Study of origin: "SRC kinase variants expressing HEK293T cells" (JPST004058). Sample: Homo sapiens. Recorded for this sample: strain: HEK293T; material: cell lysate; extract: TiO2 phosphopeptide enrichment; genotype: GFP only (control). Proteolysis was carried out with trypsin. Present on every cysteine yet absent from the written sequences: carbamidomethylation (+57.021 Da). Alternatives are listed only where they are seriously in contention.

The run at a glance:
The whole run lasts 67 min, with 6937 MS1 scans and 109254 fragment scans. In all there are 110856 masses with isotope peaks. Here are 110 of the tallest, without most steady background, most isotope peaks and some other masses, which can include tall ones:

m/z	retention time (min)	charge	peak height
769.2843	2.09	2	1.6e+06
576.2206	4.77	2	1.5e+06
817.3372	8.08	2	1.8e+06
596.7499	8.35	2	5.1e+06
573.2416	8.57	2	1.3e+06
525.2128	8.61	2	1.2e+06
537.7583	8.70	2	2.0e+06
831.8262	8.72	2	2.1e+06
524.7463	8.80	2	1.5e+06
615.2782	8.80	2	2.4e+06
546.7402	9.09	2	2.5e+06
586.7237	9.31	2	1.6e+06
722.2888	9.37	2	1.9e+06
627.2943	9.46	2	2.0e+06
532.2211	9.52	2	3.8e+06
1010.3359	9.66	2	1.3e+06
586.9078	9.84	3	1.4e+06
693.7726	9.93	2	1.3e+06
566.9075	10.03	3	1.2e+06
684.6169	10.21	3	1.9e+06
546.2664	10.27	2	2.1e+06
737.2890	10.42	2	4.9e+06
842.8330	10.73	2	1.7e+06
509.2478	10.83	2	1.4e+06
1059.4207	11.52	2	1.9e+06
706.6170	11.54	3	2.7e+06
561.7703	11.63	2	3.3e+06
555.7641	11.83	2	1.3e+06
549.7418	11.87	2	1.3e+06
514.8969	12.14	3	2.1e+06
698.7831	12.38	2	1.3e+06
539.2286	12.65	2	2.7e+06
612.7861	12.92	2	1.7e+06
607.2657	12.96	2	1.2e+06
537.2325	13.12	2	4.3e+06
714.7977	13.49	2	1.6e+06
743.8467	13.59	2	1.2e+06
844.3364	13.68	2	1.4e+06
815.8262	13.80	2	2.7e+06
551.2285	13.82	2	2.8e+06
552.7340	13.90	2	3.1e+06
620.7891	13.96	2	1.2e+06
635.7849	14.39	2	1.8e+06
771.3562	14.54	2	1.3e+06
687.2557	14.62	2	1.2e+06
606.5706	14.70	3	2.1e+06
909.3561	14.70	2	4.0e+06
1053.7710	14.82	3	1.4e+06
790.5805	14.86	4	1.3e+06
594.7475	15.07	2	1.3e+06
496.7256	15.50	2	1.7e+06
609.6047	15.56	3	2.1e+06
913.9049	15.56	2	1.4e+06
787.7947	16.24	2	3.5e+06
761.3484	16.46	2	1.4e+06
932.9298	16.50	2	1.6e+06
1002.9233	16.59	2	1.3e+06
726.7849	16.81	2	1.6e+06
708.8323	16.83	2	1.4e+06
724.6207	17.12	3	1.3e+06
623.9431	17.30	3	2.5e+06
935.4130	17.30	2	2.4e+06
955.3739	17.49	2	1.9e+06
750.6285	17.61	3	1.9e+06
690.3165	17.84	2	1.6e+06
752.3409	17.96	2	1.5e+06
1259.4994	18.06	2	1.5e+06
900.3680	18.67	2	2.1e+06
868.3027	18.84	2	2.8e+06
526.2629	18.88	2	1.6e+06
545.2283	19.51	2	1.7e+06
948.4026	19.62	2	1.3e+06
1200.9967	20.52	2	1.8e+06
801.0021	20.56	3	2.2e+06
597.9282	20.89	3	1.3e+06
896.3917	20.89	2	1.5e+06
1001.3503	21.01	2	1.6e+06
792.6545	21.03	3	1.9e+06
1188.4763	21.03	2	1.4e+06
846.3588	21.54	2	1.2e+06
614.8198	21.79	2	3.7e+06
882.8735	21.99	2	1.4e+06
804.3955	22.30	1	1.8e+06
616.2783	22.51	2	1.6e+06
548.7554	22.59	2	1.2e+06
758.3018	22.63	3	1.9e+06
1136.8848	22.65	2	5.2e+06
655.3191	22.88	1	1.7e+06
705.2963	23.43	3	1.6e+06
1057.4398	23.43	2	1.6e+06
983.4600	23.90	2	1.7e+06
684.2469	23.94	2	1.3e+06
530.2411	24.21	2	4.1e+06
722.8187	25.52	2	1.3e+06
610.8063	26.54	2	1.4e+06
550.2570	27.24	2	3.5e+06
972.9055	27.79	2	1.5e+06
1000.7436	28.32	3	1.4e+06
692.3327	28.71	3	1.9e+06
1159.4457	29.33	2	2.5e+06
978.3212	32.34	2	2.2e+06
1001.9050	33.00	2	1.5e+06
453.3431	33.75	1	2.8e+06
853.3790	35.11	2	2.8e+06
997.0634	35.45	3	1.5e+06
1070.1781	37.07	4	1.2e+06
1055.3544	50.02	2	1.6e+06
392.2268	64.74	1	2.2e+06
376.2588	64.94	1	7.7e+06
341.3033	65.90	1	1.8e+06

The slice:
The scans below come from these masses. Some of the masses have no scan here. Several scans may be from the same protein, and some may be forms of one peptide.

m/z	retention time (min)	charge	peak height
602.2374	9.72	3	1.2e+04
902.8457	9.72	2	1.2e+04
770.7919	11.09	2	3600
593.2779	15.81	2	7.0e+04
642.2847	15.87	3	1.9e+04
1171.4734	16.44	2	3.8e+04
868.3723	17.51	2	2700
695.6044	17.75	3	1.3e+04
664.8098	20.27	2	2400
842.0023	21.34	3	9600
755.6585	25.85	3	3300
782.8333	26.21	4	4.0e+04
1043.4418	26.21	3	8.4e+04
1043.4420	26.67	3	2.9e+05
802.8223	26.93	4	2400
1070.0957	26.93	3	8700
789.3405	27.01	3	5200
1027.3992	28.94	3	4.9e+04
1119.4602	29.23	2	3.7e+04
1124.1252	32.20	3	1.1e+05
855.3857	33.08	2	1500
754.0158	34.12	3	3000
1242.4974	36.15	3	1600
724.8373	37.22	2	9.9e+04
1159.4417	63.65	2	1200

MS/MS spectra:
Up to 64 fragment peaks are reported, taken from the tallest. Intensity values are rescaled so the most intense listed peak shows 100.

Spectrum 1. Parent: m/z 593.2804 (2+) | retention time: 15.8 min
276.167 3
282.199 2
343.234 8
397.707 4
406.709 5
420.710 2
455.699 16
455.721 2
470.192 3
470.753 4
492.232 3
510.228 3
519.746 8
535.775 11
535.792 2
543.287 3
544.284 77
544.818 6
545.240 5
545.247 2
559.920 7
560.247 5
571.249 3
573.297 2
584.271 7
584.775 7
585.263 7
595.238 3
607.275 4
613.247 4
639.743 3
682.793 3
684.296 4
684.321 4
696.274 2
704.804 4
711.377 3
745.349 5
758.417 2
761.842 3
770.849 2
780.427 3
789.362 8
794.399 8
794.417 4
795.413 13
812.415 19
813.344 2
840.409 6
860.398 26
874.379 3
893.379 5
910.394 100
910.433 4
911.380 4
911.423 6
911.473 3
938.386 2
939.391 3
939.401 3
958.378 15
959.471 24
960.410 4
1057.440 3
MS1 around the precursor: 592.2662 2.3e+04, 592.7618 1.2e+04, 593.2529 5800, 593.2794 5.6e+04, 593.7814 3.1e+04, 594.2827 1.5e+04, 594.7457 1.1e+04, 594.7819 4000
Interpretation: FKPESSS(+79.97)PVK
Conf.: probable
Annotation:
m/z 343.23: y(3)
m/z 510.23: y(4)
m/z 684.30: y(6)
m/z 813.34: y(7)
m/z 910.39: y(8)
m/z 455.70: y(8)++
m/z 519.75: y(9)++
m/z 276.17: b(2)
m/z 812.42: y(8)-H3PO4
m/z 406.71: y(8)-H3PO4++
m/z 470.75: y(9)-H3PO4++
m/z 745.35: b(7)-H3PO4
m/z 544.28: p-H3PO4++
m/z 584.27: p-H2O++
m/z 584.78: p-NH3++

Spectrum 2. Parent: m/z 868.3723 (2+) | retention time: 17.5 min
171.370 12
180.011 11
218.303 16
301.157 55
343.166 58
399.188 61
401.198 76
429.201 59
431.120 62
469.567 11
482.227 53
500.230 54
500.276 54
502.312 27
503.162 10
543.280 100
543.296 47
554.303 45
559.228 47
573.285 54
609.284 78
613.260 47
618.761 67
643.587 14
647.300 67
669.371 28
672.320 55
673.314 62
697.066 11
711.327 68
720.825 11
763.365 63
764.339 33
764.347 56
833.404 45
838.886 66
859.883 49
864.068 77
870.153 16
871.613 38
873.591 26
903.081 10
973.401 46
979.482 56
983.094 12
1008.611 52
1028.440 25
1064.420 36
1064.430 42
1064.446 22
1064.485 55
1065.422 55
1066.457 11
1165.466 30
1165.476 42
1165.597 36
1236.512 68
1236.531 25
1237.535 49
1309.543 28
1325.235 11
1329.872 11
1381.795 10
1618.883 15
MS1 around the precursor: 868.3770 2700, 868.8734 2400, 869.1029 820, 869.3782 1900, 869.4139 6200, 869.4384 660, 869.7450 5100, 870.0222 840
Interpretation: EVAEAATGEDASS(+79.97)PPPK
Conf.: favoured
Runners-up: EVAEAATGEDAS(+79.97)SPPPK [outside chance]
Annotation under the best match:
m/z 1064.43: y(10)
m/z 1165.48: y(11)
m/z 1236.51: y(12)
m/z 618.76: y(12)++
m/z 429.20: b(4)
m/z 500.23: b(5)
m/z 672.32: b(7)
m/z 482.23: b(5)-H2O
m/z 711.33: b(8)-H2O

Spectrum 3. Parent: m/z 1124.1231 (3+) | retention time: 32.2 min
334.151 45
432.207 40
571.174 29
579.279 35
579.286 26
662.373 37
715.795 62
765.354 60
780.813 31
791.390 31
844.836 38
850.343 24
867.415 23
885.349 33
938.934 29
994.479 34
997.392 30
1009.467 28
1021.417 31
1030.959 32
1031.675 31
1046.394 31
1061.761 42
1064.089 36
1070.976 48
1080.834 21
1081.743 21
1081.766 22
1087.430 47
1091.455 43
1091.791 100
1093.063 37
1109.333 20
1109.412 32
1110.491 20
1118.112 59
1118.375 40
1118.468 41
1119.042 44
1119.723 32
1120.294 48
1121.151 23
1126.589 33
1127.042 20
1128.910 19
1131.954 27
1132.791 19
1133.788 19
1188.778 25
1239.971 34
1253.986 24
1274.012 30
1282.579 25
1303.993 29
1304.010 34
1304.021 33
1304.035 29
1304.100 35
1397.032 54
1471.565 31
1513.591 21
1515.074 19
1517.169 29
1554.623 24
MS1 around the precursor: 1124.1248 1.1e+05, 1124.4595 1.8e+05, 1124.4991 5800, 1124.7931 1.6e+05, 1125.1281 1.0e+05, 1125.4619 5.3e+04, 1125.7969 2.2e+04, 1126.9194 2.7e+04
Interpretation: STGVSFWTQDSDENEQEQQSDT(+79.97)EEGSNKK
Conf.: uncertain
Runners-up: STGVSFWTQDSDENEQEQQS(+79.97)DTEEGSNKK [outside chance]; STGVSFWT(+79.97)QDSDENEQEQQSDTEEGSNKK [outside chance]; STGVSFWTQDSDENEQEQQSDTEEGS(+79.97)NKK [outside chance]
Annotation under the best match:
m/z 791.39: y(7)
m/z 1087.43: y(9)
m/z 715.80: y(12)++
m/z 1513.59: y(25)++
m/z 432.21: b(5)
m/z 579.28: b(6)
m/z 765.35: b(7)
m/z 994.48: b(9)
m/z 1554.62: b(14)
m/z 1021.42: y(17)-H2O++
m/z 1091.46: p-H3PO4+++
m/z 1118.11: p-H2O+++
m/z 1118.47: p-NH3+++
m/z 1091.79: p-H3PO4+++ isotope

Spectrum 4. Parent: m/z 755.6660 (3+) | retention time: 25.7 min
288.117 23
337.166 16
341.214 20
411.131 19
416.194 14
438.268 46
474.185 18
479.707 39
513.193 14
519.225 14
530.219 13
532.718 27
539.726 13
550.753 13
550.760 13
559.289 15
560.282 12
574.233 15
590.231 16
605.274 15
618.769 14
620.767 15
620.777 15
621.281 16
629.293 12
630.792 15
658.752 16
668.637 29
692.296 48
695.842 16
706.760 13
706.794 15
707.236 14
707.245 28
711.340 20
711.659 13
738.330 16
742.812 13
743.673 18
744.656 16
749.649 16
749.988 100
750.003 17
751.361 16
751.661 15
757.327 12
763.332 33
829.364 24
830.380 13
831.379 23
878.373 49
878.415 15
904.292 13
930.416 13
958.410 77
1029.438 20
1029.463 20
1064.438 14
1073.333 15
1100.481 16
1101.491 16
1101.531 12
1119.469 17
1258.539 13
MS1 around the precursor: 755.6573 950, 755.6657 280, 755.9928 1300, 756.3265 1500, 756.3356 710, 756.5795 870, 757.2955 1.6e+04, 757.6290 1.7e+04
Interpretation: (+42.01)-SDEREVAEAATGEDASS(+79.97)PPPK
Conf.: favoured
Runners-up: (+42.01)-SDEREVAEAATGEDAS(+79.97)SPPPK [outside chance]
Annotation under the best match:
m/z 341.21: y(3)
m/z 438.27: y(4)
m/z 605.27: y(5)
m/z 692.30: y(6)
m/z 763.33: y(7)
m/z 878.37: y(8)
m/z 1064.44: y(10)
m/z 532.72: y(10)++
m/z 618.77: y(12)++
m/z 530.22: b(4)
m/z 829.36: b(7)
m/z 958.41: b(8)
m/z 479.71: b(8)++
m/z 1029.44: b(9)
m/z 1100.48: b(10)
m/z 550.75: b(10)++
m/z 1258.54: b(12)
m/z 574.23: y(11)-H2O++
m/z 513.19: b(4)-NH3
m/z 620.78: b(12)-H2O++
m/z 742.81: b(14)-H2O++
m/z 930.42: a(8)
m/z 749.65: p-H2O+++
m/z 749.99: p-NH3+++
m/z 288.12: internal TGE
m/z 621.28: b(12)-H2O++ isotope
m/z 1101.49: b(10) isotope

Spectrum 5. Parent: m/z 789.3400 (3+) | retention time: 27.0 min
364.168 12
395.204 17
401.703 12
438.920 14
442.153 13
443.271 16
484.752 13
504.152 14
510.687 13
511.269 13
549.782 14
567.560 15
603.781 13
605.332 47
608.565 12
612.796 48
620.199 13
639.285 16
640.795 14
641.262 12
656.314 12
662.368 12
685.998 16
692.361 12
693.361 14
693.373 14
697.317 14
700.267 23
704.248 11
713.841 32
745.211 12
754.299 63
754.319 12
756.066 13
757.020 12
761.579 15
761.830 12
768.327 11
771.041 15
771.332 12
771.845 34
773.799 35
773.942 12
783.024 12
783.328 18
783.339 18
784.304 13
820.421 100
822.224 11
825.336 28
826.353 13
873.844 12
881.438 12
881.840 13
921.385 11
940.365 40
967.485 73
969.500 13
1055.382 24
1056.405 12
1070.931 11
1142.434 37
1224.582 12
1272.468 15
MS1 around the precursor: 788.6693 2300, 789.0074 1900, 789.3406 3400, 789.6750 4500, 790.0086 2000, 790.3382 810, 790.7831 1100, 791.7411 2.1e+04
Interpretation: KVVDYSQFQESDDADEDYGR
Conf.: secure
Annotation:
m/z 395.20: y(3)
m/z 754.30: y(6)
m/z 825.34: y(7)
m/z 940.37: y(8)
m/z 1055.38: y(9)
m/z 1142.43: y(10)
m/z 700.27: y(12)++
m/z 773.80: y(13)++
m/z 605.33: b(5)
m/z 692.36: b(6)
m/z 820.42: b(7)
m/z 967.49: b(8)
m/z 1224.58: b(10)
m/z 612.80: b(10)++
m/z 656.31: b(11)++
m/z 771.33: b(13)++
m/z 401.70: b(7)-H2O++
m/z 783.34: p-H2O+++

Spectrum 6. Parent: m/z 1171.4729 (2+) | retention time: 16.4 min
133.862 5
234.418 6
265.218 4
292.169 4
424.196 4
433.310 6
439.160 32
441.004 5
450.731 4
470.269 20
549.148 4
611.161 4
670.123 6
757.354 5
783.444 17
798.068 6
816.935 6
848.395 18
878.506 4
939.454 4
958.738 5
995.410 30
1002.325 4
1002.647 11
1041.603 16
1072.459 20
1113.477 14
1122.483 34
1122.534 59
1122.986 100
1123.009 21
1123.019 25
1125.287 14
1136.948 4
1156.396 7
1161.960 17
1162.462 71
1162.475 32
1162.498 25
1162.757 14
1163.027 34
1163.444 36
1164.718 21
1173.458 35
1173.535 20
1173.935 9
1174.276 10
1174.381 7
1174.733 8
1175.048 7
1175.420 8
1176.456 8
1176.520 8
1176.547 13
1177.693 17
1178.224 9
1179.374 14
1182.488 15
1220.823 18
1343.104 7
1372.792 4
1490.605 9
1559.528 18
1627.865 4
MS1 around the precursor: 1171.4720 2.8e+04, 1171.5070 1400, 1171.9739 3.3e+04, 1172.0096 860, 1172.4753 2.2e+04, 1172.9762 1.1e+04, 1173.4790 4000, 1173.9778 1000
Interpretation: EKT(+79.97)PSPKEEDEEPES(+79.97)PPEK
Conf.: outside chance
Runners-up: EKT(+79.97)PS(+79.97)PKEEDEEPESPPEK [outside chance]
Annotation under the best match:
m/z 470.27: y(4)
m/z 439.16: b(3)
m/z 848.40: b(7)
m/z 1122.48: p-H3PO4++
m/z 1162.46: p-H2O++

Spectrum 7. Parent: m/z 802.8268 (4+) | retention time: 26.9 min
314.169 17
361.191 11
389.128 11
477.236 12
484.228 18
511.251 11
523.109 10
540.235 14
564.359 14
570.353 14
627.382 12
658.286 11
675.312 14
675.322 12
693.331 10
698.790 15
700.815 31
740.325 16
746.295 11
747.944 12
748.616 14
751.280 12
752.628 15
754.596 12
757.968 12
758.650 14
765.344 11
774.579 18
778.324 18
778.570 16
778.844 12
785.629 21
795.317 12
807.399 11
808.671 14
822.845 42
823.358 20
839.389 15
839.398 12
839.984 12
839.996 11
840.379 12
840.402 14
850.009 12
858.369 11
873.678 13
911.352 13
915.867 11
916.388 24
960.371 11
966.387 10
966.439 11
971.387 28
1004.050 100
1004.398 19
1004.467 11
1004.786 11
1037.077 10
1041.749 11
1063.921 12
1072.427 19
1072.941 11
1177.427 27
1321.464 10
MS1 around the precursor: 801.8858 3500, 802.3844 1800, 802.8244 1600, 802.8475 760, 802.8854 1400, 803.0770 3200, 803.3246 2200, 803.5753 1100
Interpretation: VVDYSQFQES(+79.97)DDADEDY(+79.97)GRDSGPPTKK
Conf.: probable
Runners-up: VVDYSQFQES(+79.97)DDADEDYGRDS(+79.97)GPPTKK [outside chance]
Annotation under the best match:
m/z 570.35: y(5)
m/z 627.38: y(6)
m/z 700.82: y(12)++
m/z 765.34: y(13)++
m/z 822.85: y(14)++
m/z 858.37: y(15)++
m/z 915.87: y(16)++
m/z 747.94: y(19)+++
m/z 911.35: y(23)+++
m/z 1004.05: y(25)+++
m/z 1037.08: y(26)+++
m/z 314.17: b(3)
m/z 477.24: b(4)
m/z 839.39: b(7)
m/z 1072.43: y(19)-H3PO4++
m/z 675.31: b(6)-NH3
m/z 778.32: p-H3PO4++++
m/z 778.57: p-H3PO4++++ isotope

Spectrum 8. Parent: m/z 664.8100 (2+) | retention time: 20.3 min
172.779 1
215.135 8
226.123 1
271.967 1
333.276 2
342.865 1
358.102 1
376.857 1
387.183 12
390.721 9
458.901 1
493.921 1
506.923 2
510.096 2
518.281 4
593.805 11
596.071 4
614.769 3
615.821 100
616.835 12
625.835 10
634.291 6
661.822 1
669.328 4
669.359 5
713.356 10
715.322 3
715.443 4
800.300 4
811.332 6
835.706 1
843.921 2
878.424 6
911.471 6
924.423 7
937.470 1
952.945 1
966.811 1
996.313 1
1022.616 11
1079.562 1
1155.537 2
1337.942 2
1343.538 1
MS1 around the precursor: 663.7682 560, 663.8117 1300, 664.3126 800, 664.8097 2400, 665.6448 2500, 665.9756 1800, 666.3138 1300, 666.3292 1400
Interpretation: RLASTS(+79.97)DIEEK
Conf.: uncertain
Runners-up: RLAS(+79.97)TSDIEEK [outside chance]; RLAST(+79.97)SDIEEK [outside chance]
Annotation under the best match:
m/z 518.28: y(4)
m/z 800.30: y(6)
m/z 811.33: b(7)
m/z 924.42: b(8)
m/z 387.18: y(3)-H2O
m/z 713.36: b(7)-H3PO4
m/z 615.82: p-H3PO4++

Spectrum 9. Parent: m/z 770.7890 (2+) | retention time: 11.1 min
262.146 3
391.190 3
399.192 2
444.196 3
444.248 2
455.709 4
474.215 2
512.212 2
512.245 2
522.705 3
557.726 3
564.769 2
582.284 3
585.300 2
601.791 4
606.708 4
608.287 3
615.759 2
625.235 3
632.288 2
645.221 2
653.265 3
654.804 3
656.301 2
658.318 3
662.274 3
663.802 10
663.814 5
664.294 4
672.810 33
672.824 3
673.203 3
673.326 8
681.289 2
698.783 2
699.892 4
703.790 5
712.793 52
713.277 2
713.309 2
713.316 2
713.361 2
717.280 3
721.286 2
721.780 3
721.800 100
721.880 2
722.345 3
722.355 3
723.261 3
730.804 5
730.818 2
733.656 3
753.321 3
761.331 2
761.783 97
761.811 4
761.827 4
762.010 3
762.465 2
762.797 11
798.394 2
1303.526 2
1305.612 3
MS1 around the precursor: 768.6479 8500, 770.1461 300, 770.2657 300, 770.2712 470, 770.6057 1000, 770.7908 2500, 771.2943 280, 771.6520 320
Interpretation: ES(+79.97)LSRQDS(+79.97)SESR
Conf.: uncertain
Runners-up: ES(+79.97)LSRQDSS(+79.97)ESR [outside chance]; ESLS(+79.97)RQDS(+79.97)SESR [outside chance]; ESLS(+79.97)RQDSS(+79.97)ESR [outside chance]
Annotation under the best match:
m/z 262.15: y(2)
m/z 391.19: y(3)
m/z 645.22: y(5)
m/z 522.71: y(8)++
m/z 653.27: b(5)
m/z 662.27: y(6)-H3PO4
m/z 399.19: b(4)-H3PO4
m/z 721.80: p-H3PO4++
m/z 761.78: p-H2O++

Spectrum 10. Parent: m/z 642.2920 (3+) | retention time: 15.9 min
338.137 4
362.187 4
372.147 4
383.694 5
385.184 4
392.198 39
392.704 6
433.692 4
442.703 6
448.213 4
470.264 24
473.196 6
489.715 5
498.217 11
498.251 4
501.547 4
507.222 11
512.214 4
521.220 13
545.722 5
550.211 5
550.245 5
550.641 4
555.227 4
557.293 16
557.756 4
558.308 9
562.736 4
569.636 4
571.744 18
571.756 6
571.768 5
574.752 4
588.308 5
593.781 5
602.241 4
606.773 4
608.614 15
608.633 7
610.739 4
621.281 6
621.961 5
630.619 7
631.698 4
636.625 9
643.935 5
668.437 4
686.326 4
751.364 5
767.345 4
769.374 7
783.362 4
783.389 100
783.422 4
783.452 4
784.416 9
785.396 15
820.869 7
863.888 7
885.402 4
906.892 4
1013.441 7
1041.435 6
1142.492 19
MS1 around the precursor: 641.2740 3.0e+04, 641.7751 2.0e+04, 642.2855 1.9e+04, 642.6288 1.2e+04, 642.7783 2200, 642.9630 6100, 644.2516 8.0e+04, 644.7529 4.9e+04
Interpretation: TPSPKEEDEEPESPPEK
Conf.: secure
Annotation:
m/z 470.26: y(4)
m/z 557.29: y(5)
m/z 686.33: y(6)
m/z 783.39: y(7)
m/z 392.20: y(7)++
m/z 863.89: y(15)++
m/z 608.61: y(16)+++
m/z 769.37: b(7)
m/z 385.18: b(7)++
m/z 442.70: b(8)++
m/z 1013.44: b(9)
m/z 507.22: b(9)++
m/z 1142.49: b(10)
m/z 571.74: b(10)++
m/z 751.36: b(7)-H2O
m/z 433.69: b(8)-H2O++
m/z 498.22: b(9)-H2O++
m/z 562.74: b(10)-H2O++
m/z 636.63: p-NH3+++

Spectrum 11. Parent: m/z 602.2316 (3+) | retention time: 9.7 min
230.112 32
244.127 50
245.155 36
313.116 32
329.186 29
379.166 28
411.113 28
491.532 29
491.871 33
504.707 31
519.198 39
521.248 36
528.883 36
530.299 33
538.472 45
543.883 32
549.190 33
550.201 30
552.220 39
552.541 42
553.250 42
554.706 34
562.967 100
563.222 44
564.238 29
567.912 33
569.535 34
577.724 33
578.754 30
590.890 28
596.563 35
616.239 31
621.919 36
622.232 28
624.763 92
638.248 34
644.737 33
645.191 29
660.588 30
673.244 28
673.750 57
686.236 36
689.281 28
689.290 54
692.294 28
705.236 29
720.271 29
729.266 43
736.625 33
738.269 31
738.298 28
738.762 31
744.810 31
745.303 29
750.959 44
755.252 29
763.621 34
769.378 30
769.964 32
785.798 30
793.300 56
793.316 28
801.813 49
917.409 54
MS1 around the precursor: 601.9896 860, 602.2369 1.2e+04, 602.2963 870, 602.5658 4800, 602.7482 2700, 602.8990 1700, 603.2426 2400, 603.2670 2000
Interpretation: NSQEDSEDS(+79.97)EDKDVK
Conf.: probable
Runners-up: NSQEDS(+79.97)EDSEDKDVK [outside chance]
Annotation under the best match:
m/z 245.16: y(4)++
m/z 616.24: y(10)++
m/z 673.75: y(11)++
m/z 738.27: y(12)++
m/z 917.41: y(8)-H3PO4
m/z 624.76: y(11)-H3PO4++
m/z 689.29: y(12)-H3PO4++
m/z 729.27: y(12)-H2O++
m/z 793.30: y(13)-H2O++
m/z 313.12: b(3)-NH3
m/z 596.56: p-NH3+++

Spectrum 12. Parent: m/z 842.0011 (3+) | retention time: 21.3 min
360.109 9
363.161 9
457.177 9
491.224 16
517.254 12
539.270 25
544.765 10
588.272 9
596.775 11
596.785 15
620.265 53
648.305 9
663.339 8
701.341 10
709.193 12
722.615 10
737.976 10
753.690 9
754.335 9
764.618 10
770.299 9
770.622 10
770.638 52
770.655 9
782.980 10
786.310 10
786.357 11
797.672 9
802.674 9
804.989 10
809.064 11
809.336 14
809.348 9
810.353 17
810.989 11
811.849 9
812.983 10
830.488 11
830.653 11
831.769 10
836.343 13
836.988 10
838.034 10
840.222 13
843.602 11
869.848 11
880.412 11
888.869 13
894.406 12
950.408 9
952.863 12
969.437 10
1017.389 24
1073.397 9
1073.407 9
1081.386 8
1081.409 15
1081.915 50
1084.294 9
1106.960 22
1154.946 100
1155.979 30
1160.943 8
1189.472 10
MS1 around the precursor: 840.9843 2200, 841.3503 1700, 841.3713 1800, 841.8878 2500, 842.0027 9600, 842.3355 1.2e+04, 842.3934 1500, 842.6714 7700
Interpretation: SQFQES(+79.97)DDADEDYGRDSGPPTK
Conf.: probable
Annotation:
m/z 701.34: y(7)
m/z 539.27: y(10)++
m/z 596.79: y(11)++
m/z 754.34: y(14)++
m/z 811.85: y(15)++
m/z 952.86: y(17)++
m/z 1017.39: y(18)++
m/z 1081.41: y(19)++
m/z 1154.95: y(20)++
m/z 770.30: y(20)+++
m/z 812.98: y(21)+++
m/z 363.16: b(3)
m/z 491.22: b(4)
m/z 620.27: b(5)
m/z 588.27: y(11)-NH3++
m/z 1081.39: b(19)-H2O++
m/z 809.34: p-H3PO4+++

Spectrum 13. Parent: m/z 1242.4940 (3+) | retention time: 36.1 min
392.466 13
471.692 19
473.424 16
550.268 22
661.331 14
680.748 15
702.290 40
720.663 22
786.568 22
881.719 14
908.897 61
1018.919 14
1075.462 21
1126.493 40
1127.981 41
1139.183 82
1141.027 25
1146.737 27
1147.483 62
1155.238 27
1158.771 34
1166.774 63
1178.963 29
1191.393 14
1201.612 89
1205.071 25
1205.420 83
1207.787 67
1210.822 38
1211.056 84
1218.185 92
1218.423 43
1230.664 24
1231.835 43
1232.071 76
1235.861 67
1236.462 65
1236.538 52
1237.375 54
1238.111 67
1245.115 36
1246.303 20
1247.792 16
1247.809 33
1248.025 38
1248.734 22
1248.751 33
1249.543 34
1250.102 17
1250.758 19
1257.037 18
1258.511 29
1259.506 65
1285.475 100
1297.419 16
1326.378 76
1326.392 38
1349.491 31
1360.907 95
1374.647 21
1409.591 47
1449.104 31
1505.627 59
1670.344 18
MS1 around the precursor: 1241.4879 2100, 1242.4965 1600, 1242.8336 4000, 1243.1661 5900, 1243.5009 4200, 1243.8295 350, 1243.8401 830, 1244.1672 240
Interpretation: GEKEEEEEEEEEINIYAVTEEES(+79.97)DEEGSQEK
Conf.: uncertain
Runners-up: GEKEEEEEEEEEINIYAVTEEESDEEGS(+79.97)QEK [outside chance]; GEKEEEEEEEEEINIYAVT(+79.97)EEESDEEGSQEK [outside chance]
Annotation under the best match:
m/z 702.29: b(6)
m/z 908.90: b(15)++
m/z 1075.46: b(18)++
m/z 471.69: b(8)-H2O++

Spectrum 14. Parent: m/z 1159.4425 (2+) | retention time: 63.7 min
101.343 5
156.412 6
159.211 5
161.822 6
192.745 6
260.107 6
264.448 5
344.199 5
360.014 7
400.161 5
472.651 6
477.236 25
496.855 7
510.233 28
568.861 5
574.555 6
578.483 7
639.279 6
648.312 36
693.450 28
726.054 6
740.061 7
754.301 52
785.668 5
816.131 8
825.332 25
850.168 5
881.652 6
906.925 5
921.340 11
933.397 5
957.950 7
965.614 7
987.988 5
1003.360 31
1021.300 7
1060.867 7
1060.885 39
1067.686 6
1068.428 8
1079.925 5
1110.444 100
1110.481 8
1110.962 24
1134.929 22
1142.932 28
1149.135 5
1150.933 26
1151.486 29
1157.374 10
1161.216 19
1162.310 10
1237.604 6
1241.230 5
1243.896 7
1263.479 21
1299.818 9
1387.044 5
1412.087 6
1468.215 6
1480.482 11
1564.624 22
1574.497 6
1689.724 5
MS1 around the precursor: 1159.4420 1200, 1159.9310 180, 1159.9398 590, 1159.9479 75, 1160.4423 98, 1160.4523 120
Interpretation: VVDYSQFQES(+79.97)DDADEDYGR
Conf.: probable
Annotation:
m/z 510.23: y(4)
m/z 639.28: y(5)
m/z 754.30: y(6)
m/z 825.33: y(7)
m/z 921.34: y(15)++
m/z 477.24: b(4)
m/z 1263.48: b(10)
m/z 1110.44: p-H3PO4++
m/z 1150.93: p-NH3++

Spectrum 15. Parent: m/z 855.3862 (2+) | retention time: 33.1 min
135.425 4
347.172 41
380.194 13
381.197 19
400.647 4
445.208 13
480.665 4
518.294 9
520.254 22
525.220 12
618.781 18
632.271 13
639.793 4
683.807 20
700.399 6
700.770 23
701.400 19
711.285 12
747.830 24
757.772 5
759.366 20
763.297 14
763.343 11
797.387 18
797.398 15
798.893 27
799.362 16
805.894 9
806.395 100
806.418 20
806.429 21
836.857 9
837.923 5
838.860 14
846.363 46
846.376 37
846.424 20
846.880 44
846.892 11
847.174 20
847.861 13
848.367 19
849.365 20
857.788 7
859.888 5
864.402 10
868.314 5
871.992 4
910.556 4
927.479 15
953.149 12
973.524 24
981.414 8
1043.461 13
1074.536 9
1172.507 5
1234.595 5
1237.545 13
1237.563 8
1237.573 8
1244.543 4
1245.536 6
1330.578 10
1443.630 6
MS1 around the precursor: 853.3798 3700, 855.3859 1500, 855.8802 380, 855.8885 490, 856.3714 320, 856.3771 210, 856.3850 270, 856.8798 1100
Interpretation: EHISAENMS(+79.97)LETLR
Conf.: probable
Annotation:
m/z 518.29: y(4)
m/z 1043.46: y(8)
m/z 1172.51: y(9)
m/z 1330.58: y(11)
m/z 380.19: b(3)
m/z 700.40: y(6)-H3PO4
m/z 1074.54: y(9)-H3PO4
m/z 520.25: b(5)-H2O
m/z 763.34: b(7)-H2O
m/z 981.41: b(9)-H3PO4
m/z 806.40: p-H3PO4++
m/z 846.38: p-H2O++
m/z 846.88: p-H2O++ isotope

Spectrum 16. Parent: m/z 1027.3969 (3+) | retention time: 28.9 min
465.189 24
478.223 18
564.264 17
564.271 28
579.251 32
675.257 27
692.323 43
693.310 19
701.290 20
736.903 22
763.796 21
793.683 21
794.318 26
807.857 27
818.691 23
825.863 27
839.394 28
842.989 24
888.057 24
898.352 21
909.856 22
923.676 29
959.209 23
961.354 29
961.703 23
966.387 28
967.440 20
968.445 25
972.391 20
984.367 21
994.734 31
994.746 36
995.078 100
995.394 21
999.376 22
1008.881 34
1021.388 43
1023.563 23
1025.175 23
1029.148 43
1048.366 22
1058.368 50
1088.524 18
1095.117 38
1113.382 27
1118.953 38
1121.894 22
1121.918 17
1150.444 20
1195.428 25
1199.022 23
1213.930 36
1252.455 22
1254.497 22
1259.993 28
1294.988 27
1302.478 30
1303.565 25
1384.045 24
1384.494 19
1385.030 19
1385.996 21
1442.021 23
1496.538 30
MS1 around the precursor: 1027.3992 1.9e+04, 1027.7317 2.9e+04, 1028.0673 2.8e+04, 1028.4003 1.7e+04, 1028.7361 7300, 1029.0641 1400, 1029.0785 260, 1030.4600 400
Interpretation: VVDYSQFQES(+79.97)DDADEDYGRDS(+79.97)GPPTK
Conf.: uncertain
Runners-up: VVDYSQFQES(+79.97)DDADEDY(+79.97)GRDSGPPTK [outside chance]; VVDYSQFQES(+79.97)DDADEDYGRDSGPPT(+79.97)K [outside chance]
Annotation under the best match:
m/z 579.25: y(10)++
m/z 701.29: y(12)++
m/z 794.32: y(14)++
m/z 1302.48: y(22)++
m/z 961.35: y(24)+++
m/z 564.26: b(5)
m/z 692.32: b(6)
m/z 839.39: b(7)
m/z 967.44: b(8)
m/z 1150.44: b(19)++
m/z 1254.50: y(11)-H2O
m/z 1048.37: y(18)-H2O++
m/z 994.73: p-H3PO4+++
m/z 1021.39: p-H2O+++

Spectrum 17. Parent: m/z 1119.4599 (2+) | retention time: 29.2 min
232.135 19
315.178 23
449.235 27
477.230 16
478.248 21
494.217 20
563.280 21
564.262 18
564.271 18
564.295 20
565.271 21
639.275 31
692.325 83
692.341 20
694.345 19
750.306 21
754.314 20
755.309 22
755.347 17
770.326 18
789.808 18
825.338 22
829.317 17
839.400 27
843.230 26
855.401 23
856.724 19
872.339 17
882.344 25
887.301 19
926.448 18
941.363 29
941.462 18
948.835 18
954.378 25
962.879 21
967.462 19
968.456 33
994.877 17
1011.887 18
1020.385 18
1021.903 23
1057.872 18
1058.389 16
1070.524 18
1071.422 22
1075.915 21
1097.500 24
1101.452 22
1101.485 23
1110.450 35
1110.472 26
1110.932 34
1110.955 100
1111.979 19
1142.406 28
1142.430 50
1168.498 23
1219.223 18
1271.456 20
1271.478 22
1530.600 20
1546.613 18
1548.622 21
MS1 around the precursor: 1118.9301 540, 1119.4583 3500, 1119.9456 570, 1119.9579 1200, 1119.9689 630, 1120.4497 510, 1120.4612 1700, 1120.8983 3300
Compared with scan 14, the neutral mass is about 79.97 Da lighter. The peaks in common include that scan's b(4), y(5), y(6) and y(7).
Interpretation: VVDYSQFQESDDADEDYGR
Conf.: secure
Annotation:
m/z 639.28: y(5)
m/z 754.31: y(6)
m/z 825.34: y(7)
m/z 1142.43: y(10)
m/z 1271.46: y(11)
m/z 1546.61: y(13)
m/z 962.88: y(16)++
m/z 1020.39: y(17)++
m/z 477.23: b(4)
m/z 564.26: b(5)
m/z 692.33: b(6)
m/z 839.40: b(7)
m/z 967.46: b(8)
m/z 829.32: y(14)-NH3++
m/z 872.34: y(15)-H2O++
m/z 954.38: y(16)-NH3++
m/z 1011.89: y(17)-NH3++
m/z 1110.45: p-H2O++
m/z 1110.96: p-NH3++

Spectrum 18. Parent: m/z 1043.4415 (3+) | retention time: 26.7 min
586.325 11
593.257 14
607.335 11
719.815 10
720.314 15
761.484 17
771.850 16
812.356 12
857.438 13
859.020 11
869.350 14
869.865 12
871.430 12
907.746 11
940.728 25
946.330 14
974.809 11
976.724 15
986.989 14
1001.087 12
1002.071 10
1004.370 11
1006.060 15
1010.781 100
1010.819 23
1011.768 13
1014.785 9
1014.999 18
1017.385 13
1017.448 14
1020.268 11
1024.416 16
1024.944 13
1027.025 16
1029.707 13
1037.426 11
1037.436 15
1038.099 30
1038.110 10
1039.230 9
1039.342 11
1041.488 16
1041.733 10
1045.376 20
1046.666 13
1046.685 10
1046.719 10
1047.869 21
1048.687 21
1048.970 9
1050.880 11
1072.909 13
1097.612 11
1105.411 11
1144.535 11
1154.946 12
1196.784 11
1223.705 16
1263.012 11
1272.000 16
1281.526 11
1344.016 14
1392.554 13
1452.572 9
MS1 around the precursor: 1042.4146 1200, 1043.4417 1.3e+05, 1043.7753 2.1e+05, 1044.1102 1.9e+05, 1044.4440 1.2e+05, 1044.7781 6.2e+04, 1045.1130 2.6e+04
Interpretation: KVVDYSQFQESDDADEDY(+79.97)GRDSGPPTK
Conf.: uncertain
Runners-up: KVVDYSQFQES(+79.97)DDADEDYGRDSGPPTK [outside chance]
Annotation under the best match:
m/z 586.33: y(6)
m/z 857.44: y(8)
m/z 1017.39: y(18)++
m/z 1154.95: y(20)++
m/z 1272.00: b(21)++
m/z 1344.02: b(23)++
m/z 1392.55: b(24)++
m/z 1072.91: y(19)-NH3++
m/z 1010.78: p-H3PO4+++
m/z 1037.44: p-H2O+++

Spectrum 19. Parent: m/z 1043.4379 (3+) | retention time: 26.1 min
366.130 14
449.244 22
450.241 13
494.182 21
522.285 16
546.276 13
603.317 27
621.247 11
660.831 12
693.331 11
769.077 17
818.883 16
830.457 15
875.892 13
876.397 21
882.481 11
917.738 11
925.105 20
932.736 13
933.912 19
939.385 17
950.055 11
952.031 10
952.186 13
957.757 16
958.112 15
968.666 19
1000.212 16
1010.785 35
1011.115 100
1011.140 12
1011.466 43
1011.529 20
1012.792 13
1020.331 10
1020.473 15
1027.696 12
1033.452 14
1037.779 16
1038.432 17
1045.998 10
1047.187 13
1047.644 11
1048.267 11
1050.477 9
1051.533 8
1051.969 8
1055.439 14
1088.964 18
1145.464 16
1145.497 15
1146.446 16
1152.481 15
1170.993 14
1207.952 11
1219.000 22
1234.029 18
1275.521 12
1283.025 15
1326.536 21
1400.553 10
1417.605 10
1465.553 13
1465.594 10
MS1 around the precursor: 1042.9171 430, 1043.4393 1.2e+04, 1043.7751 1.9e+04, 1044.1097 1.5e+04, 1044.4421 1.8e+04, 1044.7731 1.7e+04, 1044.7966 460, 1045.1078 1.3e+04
Interpretation: VVDYSQFQES(+79.97)DDADEDYGRDSGPPTKK
Conf.: probable
Annotation:
m/z 603.32: y(11)++
m/z 660.83: y(12)++
m/z 875.89: y(16)++
m/z 1145.46: y(20)++
m/z 1219.00: y(21)++
m/z 1283.03: y(22)++
m/z 1326.54: y(23)++
m/z 1465.59: y(25)++
m/z 1207.95: b(20)++
m/z 1234.03: y(22)-H3PO4++
m/z 1010.79: p-H3PO4+++
m/z 366.13: internal DYS
m/z 876.40: y(16)++ isotope
m/z 1011.12: p-H3PO4+++ isotope

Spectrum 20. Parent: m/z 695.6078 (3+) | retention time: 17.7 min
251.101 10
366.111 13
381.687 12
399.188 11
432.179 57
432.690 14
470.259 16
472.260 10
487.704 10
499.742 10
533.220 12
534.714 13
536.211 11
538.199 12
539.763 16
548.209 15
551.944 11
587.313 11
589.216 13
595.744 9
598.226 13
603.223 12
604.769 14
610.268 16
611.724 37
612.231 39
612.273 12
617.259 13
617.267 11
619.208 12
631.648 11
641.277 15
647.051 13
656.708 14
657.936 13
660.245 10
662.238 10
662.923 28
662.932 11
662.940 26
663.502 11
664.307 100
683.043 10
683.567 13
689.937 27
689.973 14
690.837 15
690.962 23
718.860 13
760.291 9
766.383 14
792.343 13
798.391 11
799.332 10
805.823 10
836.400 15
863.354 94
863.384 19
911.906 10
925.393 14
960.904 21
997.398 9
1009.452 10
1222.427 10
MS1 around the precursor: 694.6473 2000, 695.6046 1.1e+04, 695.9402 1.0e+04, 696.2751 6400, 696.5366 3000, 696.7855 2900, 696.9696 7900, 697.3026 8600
Interpretation: TPS(+79.97)PKEEDEEPES(+79.97)PPEK
Conf.: uncertain
Runners-up: T(+79.97)PSPKEEDEEPES(+79.97)PPEK [uncertain]
Annotation under the best match:
m/z 470.26: y(4)
m/z 863.35: y(7)
m/z 432.18: y(7)++
m/z 366.11: b(3)
m/z 1222.43: b(10)
m/z 611.72: b(10)++
m/z 660.25: b(11)++
m/z 487.70: y(8)-H2O++
m/z 538.20: b(9)-H2O++
m/z 603.22: b(10)-NH3++
m/z 662.94: p-H3PO4+++
m/z 689.94: p-NH3+++
m/z 612.23: b(10)++ isotope

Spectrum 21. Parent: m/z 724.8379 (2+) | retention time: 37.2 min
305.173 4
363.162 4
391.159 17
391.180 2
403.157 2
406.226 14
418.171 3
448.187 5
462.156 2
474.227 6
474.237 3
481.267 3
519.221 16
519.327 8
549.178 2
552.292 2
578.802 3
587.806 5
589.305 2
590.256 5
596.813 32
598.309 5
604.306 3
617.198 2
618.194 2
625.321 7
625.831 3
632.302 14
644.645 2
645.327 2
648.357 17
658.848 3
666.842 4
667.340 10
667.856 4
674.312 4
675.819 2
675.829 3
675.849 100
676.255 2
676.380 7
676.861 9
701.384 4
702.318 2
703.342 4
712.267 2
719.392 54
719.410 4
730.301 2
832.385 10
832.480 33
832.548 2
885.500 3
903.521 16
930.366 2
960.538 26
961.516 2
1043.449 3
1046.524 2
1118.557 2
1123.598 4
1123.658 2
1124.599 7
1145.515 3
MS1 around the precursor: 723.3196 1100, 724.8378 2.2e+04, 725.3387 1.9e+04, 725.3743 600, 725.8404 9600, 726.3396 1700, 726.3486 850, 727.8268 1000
Interpretation: TGS(+79.97)YGALAEITASK
Conf.: probable
Annotation:
m/z 406.23: y(4)
m/z 648.36: y(6)
m/z 719.39: y(7)
m/z 832.48: y(8)
m/z 903.52: y(9)
m/z 960.54: y(10)
m/z 1123.60: y(11)
m/z 674.31: y(13)++
m/z 617.20: b(6)
m/z 930.37: b(9)
m/z 1043.45: b(10)
m/z 701.38: y(7)-H2O
m/z 885.50: y(9)-H2O
m/z 596.81: y(12)-H3PO4++
m/z 625.32: y(13)-H3PO4++
m/z 391.16: b(4)-H3PO4
m/z 448.19: b(5)-H3PO4
m/z 519.22: b(6)-H3PO4
m/z 632.30: b(7)-H3PO4
m/z 712.27: b(7)-H2O
m/z 703.34: b(8)-H3PO4
m/z 832.39: b(9)-H3PO4
m/z 1046.52: b(11)-H3PO4
m/z 675.85: p-H3PO4++

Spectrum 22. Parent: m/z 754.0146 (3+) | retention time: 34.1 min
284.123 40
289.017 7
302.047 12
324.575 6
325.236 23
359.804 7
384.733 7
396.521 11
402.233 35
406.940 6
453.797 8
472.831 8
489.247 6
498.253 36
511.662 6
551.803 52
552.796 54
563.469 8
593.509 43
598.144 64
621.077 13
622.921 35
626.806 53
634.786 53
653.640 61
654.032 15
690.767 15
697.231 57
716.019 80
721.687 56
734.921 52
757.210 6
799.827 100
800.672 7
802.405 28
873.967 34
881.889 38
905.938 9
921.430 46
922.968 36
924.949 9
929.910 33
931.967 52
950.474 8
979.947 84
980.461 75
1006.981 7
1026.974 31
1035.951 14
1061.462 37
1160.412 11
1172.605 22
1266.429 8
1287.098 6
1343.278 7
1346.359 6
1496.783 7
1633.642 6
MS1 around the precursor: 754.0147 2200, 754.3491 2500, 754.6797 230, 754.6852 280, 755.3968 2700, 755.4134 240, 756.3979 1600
Interpretation: TAEPVKS(+79.97)PTS(+79.97)PTQNLFPASK
Conf.: uncertain
Runners-up: TAEPVKS(+79.97)PT(+79.97)SPTQNLFPASK [outside chance]; TAEPVKS(+79.97)PTSPT(+79.97)QNLFPASK [outside chance]; TAEPVKSPT(+79.97)S(+79.97)PTQNLFPASK [outside chance]
Annotation under the best match:
m/z 402.23: y(4)
m/z 551.80: y(10)++
m/z 881.89: y(15)++
m/z 979.95: y(17)++
m/z 653.64: y(17)+++
m/z 498.25: b(5)
m/z 799.83: b(14)++
m/z 929.91: b(16)++
m/z 1035.95: y(18)-NH3++
m/z 284.12: b(3)-H2O

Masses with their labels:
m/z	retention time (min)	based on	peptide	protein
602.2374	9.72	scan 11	NSQEDSEDS(+79.97)EDKDVK (site uncertain)	NUCKS1
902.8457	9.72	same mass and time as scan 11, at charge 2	NSQEDSEDS(+79.97)EDKDVK (site uncertain)	NUCKS1
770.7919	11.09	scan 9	ES(+79.97)LSRQDS(+79.97)SESR (site uncertain)	CEP72
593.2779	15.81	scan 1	FKPESSS(+79.97)PVK	MAGI3
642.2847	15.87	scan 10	TPSPKEEDEEPESPPEK	NUCKS1
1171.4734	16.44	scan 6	EKT(+79.97)PSPKEEDEEPES(+79.97)PPEK (only a guess)	NUCKS1, if the peptide is right
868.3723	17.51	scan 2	EVAEAATGEDASS(+79.97)PPPK (site uncertain)	VAT1
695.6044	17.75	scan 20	TPS(+79.97)PKEEDEEPES(+79.97)PPEK (site uncertain)	NUCKS1
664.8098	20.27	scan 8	RLASTS(+79.97)DIEEK (site uncertain)	PPP1R12A
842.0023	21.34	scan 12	SQFQES(+79.97)DDADEDYGRDSGPPTK	NUCKS1
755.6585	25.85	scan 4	(+42.01)-SDEREVAEAATGEDASS(+79.97)PPPK (site uncertain)	VAT1
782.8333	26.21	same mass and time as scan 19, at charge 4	VVDYSQFQES(+79.97)DDADEDYGRDSGPPTKK	NUCKS1
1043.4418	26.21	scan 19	VVDYSQFQES(+79.97)DDADEDYGRDSGPPTKK	NUCKS1
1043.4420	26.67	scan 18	KVVDYSQFQESDDADEDY(+79.97)GRDSGPPTK (only a guess)	NUCKS1, if the peptide is right
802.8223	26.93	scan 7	VVDYSQFQES(+79.97)DDADEDY(+79.97)GRDSGPPTKK (site uncertain)	NUCKS1
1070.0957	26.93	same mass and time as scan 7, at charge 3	VVDYSQFQES(+79.97)DDADEDY(+79.97)GRDSGPPTKK (site uncertain)	NUCKS1
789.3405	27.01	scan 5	KVVDYSQFQESDDADEDYGR	NUCKS1
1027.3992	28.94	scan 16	VVDYSQFQES(+79.97)DDADEDYGRDS(+79.97)GPPTK (only a guess)	NUCKS1, if the peptide is right
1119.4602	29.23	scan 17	VVDYSQFQESDDADEDYGR	NUCKS1
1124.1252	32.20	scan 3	STGVSFWTQDSDENEQEQQSDT(+79.97)EEGSNKK (site uncertain)	PPP1R12A
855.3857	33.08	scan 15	EHISAENMS(+79.97)LETLR	XRCC4
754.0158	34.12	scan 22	TAEPVKS(+79.97)PTS(+79.97)PTQNLFPASK (uncertain)	SOX6, if the peptide is right
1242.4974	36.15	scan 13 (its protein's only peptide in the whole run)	GEKEEEEEEEEEINIYAVTEEES(+79.97)DEEGSQEK (only a guess)	ISY1, if the peptide is right (rests on one peptide)
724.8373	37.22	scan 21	TGS(+79.97)YGALAEITASK	PPP1R12A
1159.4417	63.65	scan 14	VVDYSQFQES(+79.97)DDADEDYGR	NUCKS1

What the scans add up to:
- Scans 2 and 4: 2 peptides of Synaptic vesicle membrane protein VAT-1 homolog (VAT1, Q99536). These scans cover residues 2-22 of its 393 residues.
- Scans 3, 8 and 21: 3 peptides of Protein phosphatase 1 regulatory subunit 12A (PPP1R12A, O14974). These scans cover residues 443-456, 504-514 and 852-880 of its 1030 residues.
- Scans 5, 7, 10, 11, 12, 14, 17, 19 and 20: 6 peptides of Nuclear ubiquitous casein and cyclin-dependent kinase substrate 1 (NUCKS1, Q9H1E3). These scans cover residues 9-36, 53-67 and 202-218 of its 243 residues. Scans 6, 16 and 18 may belong here too.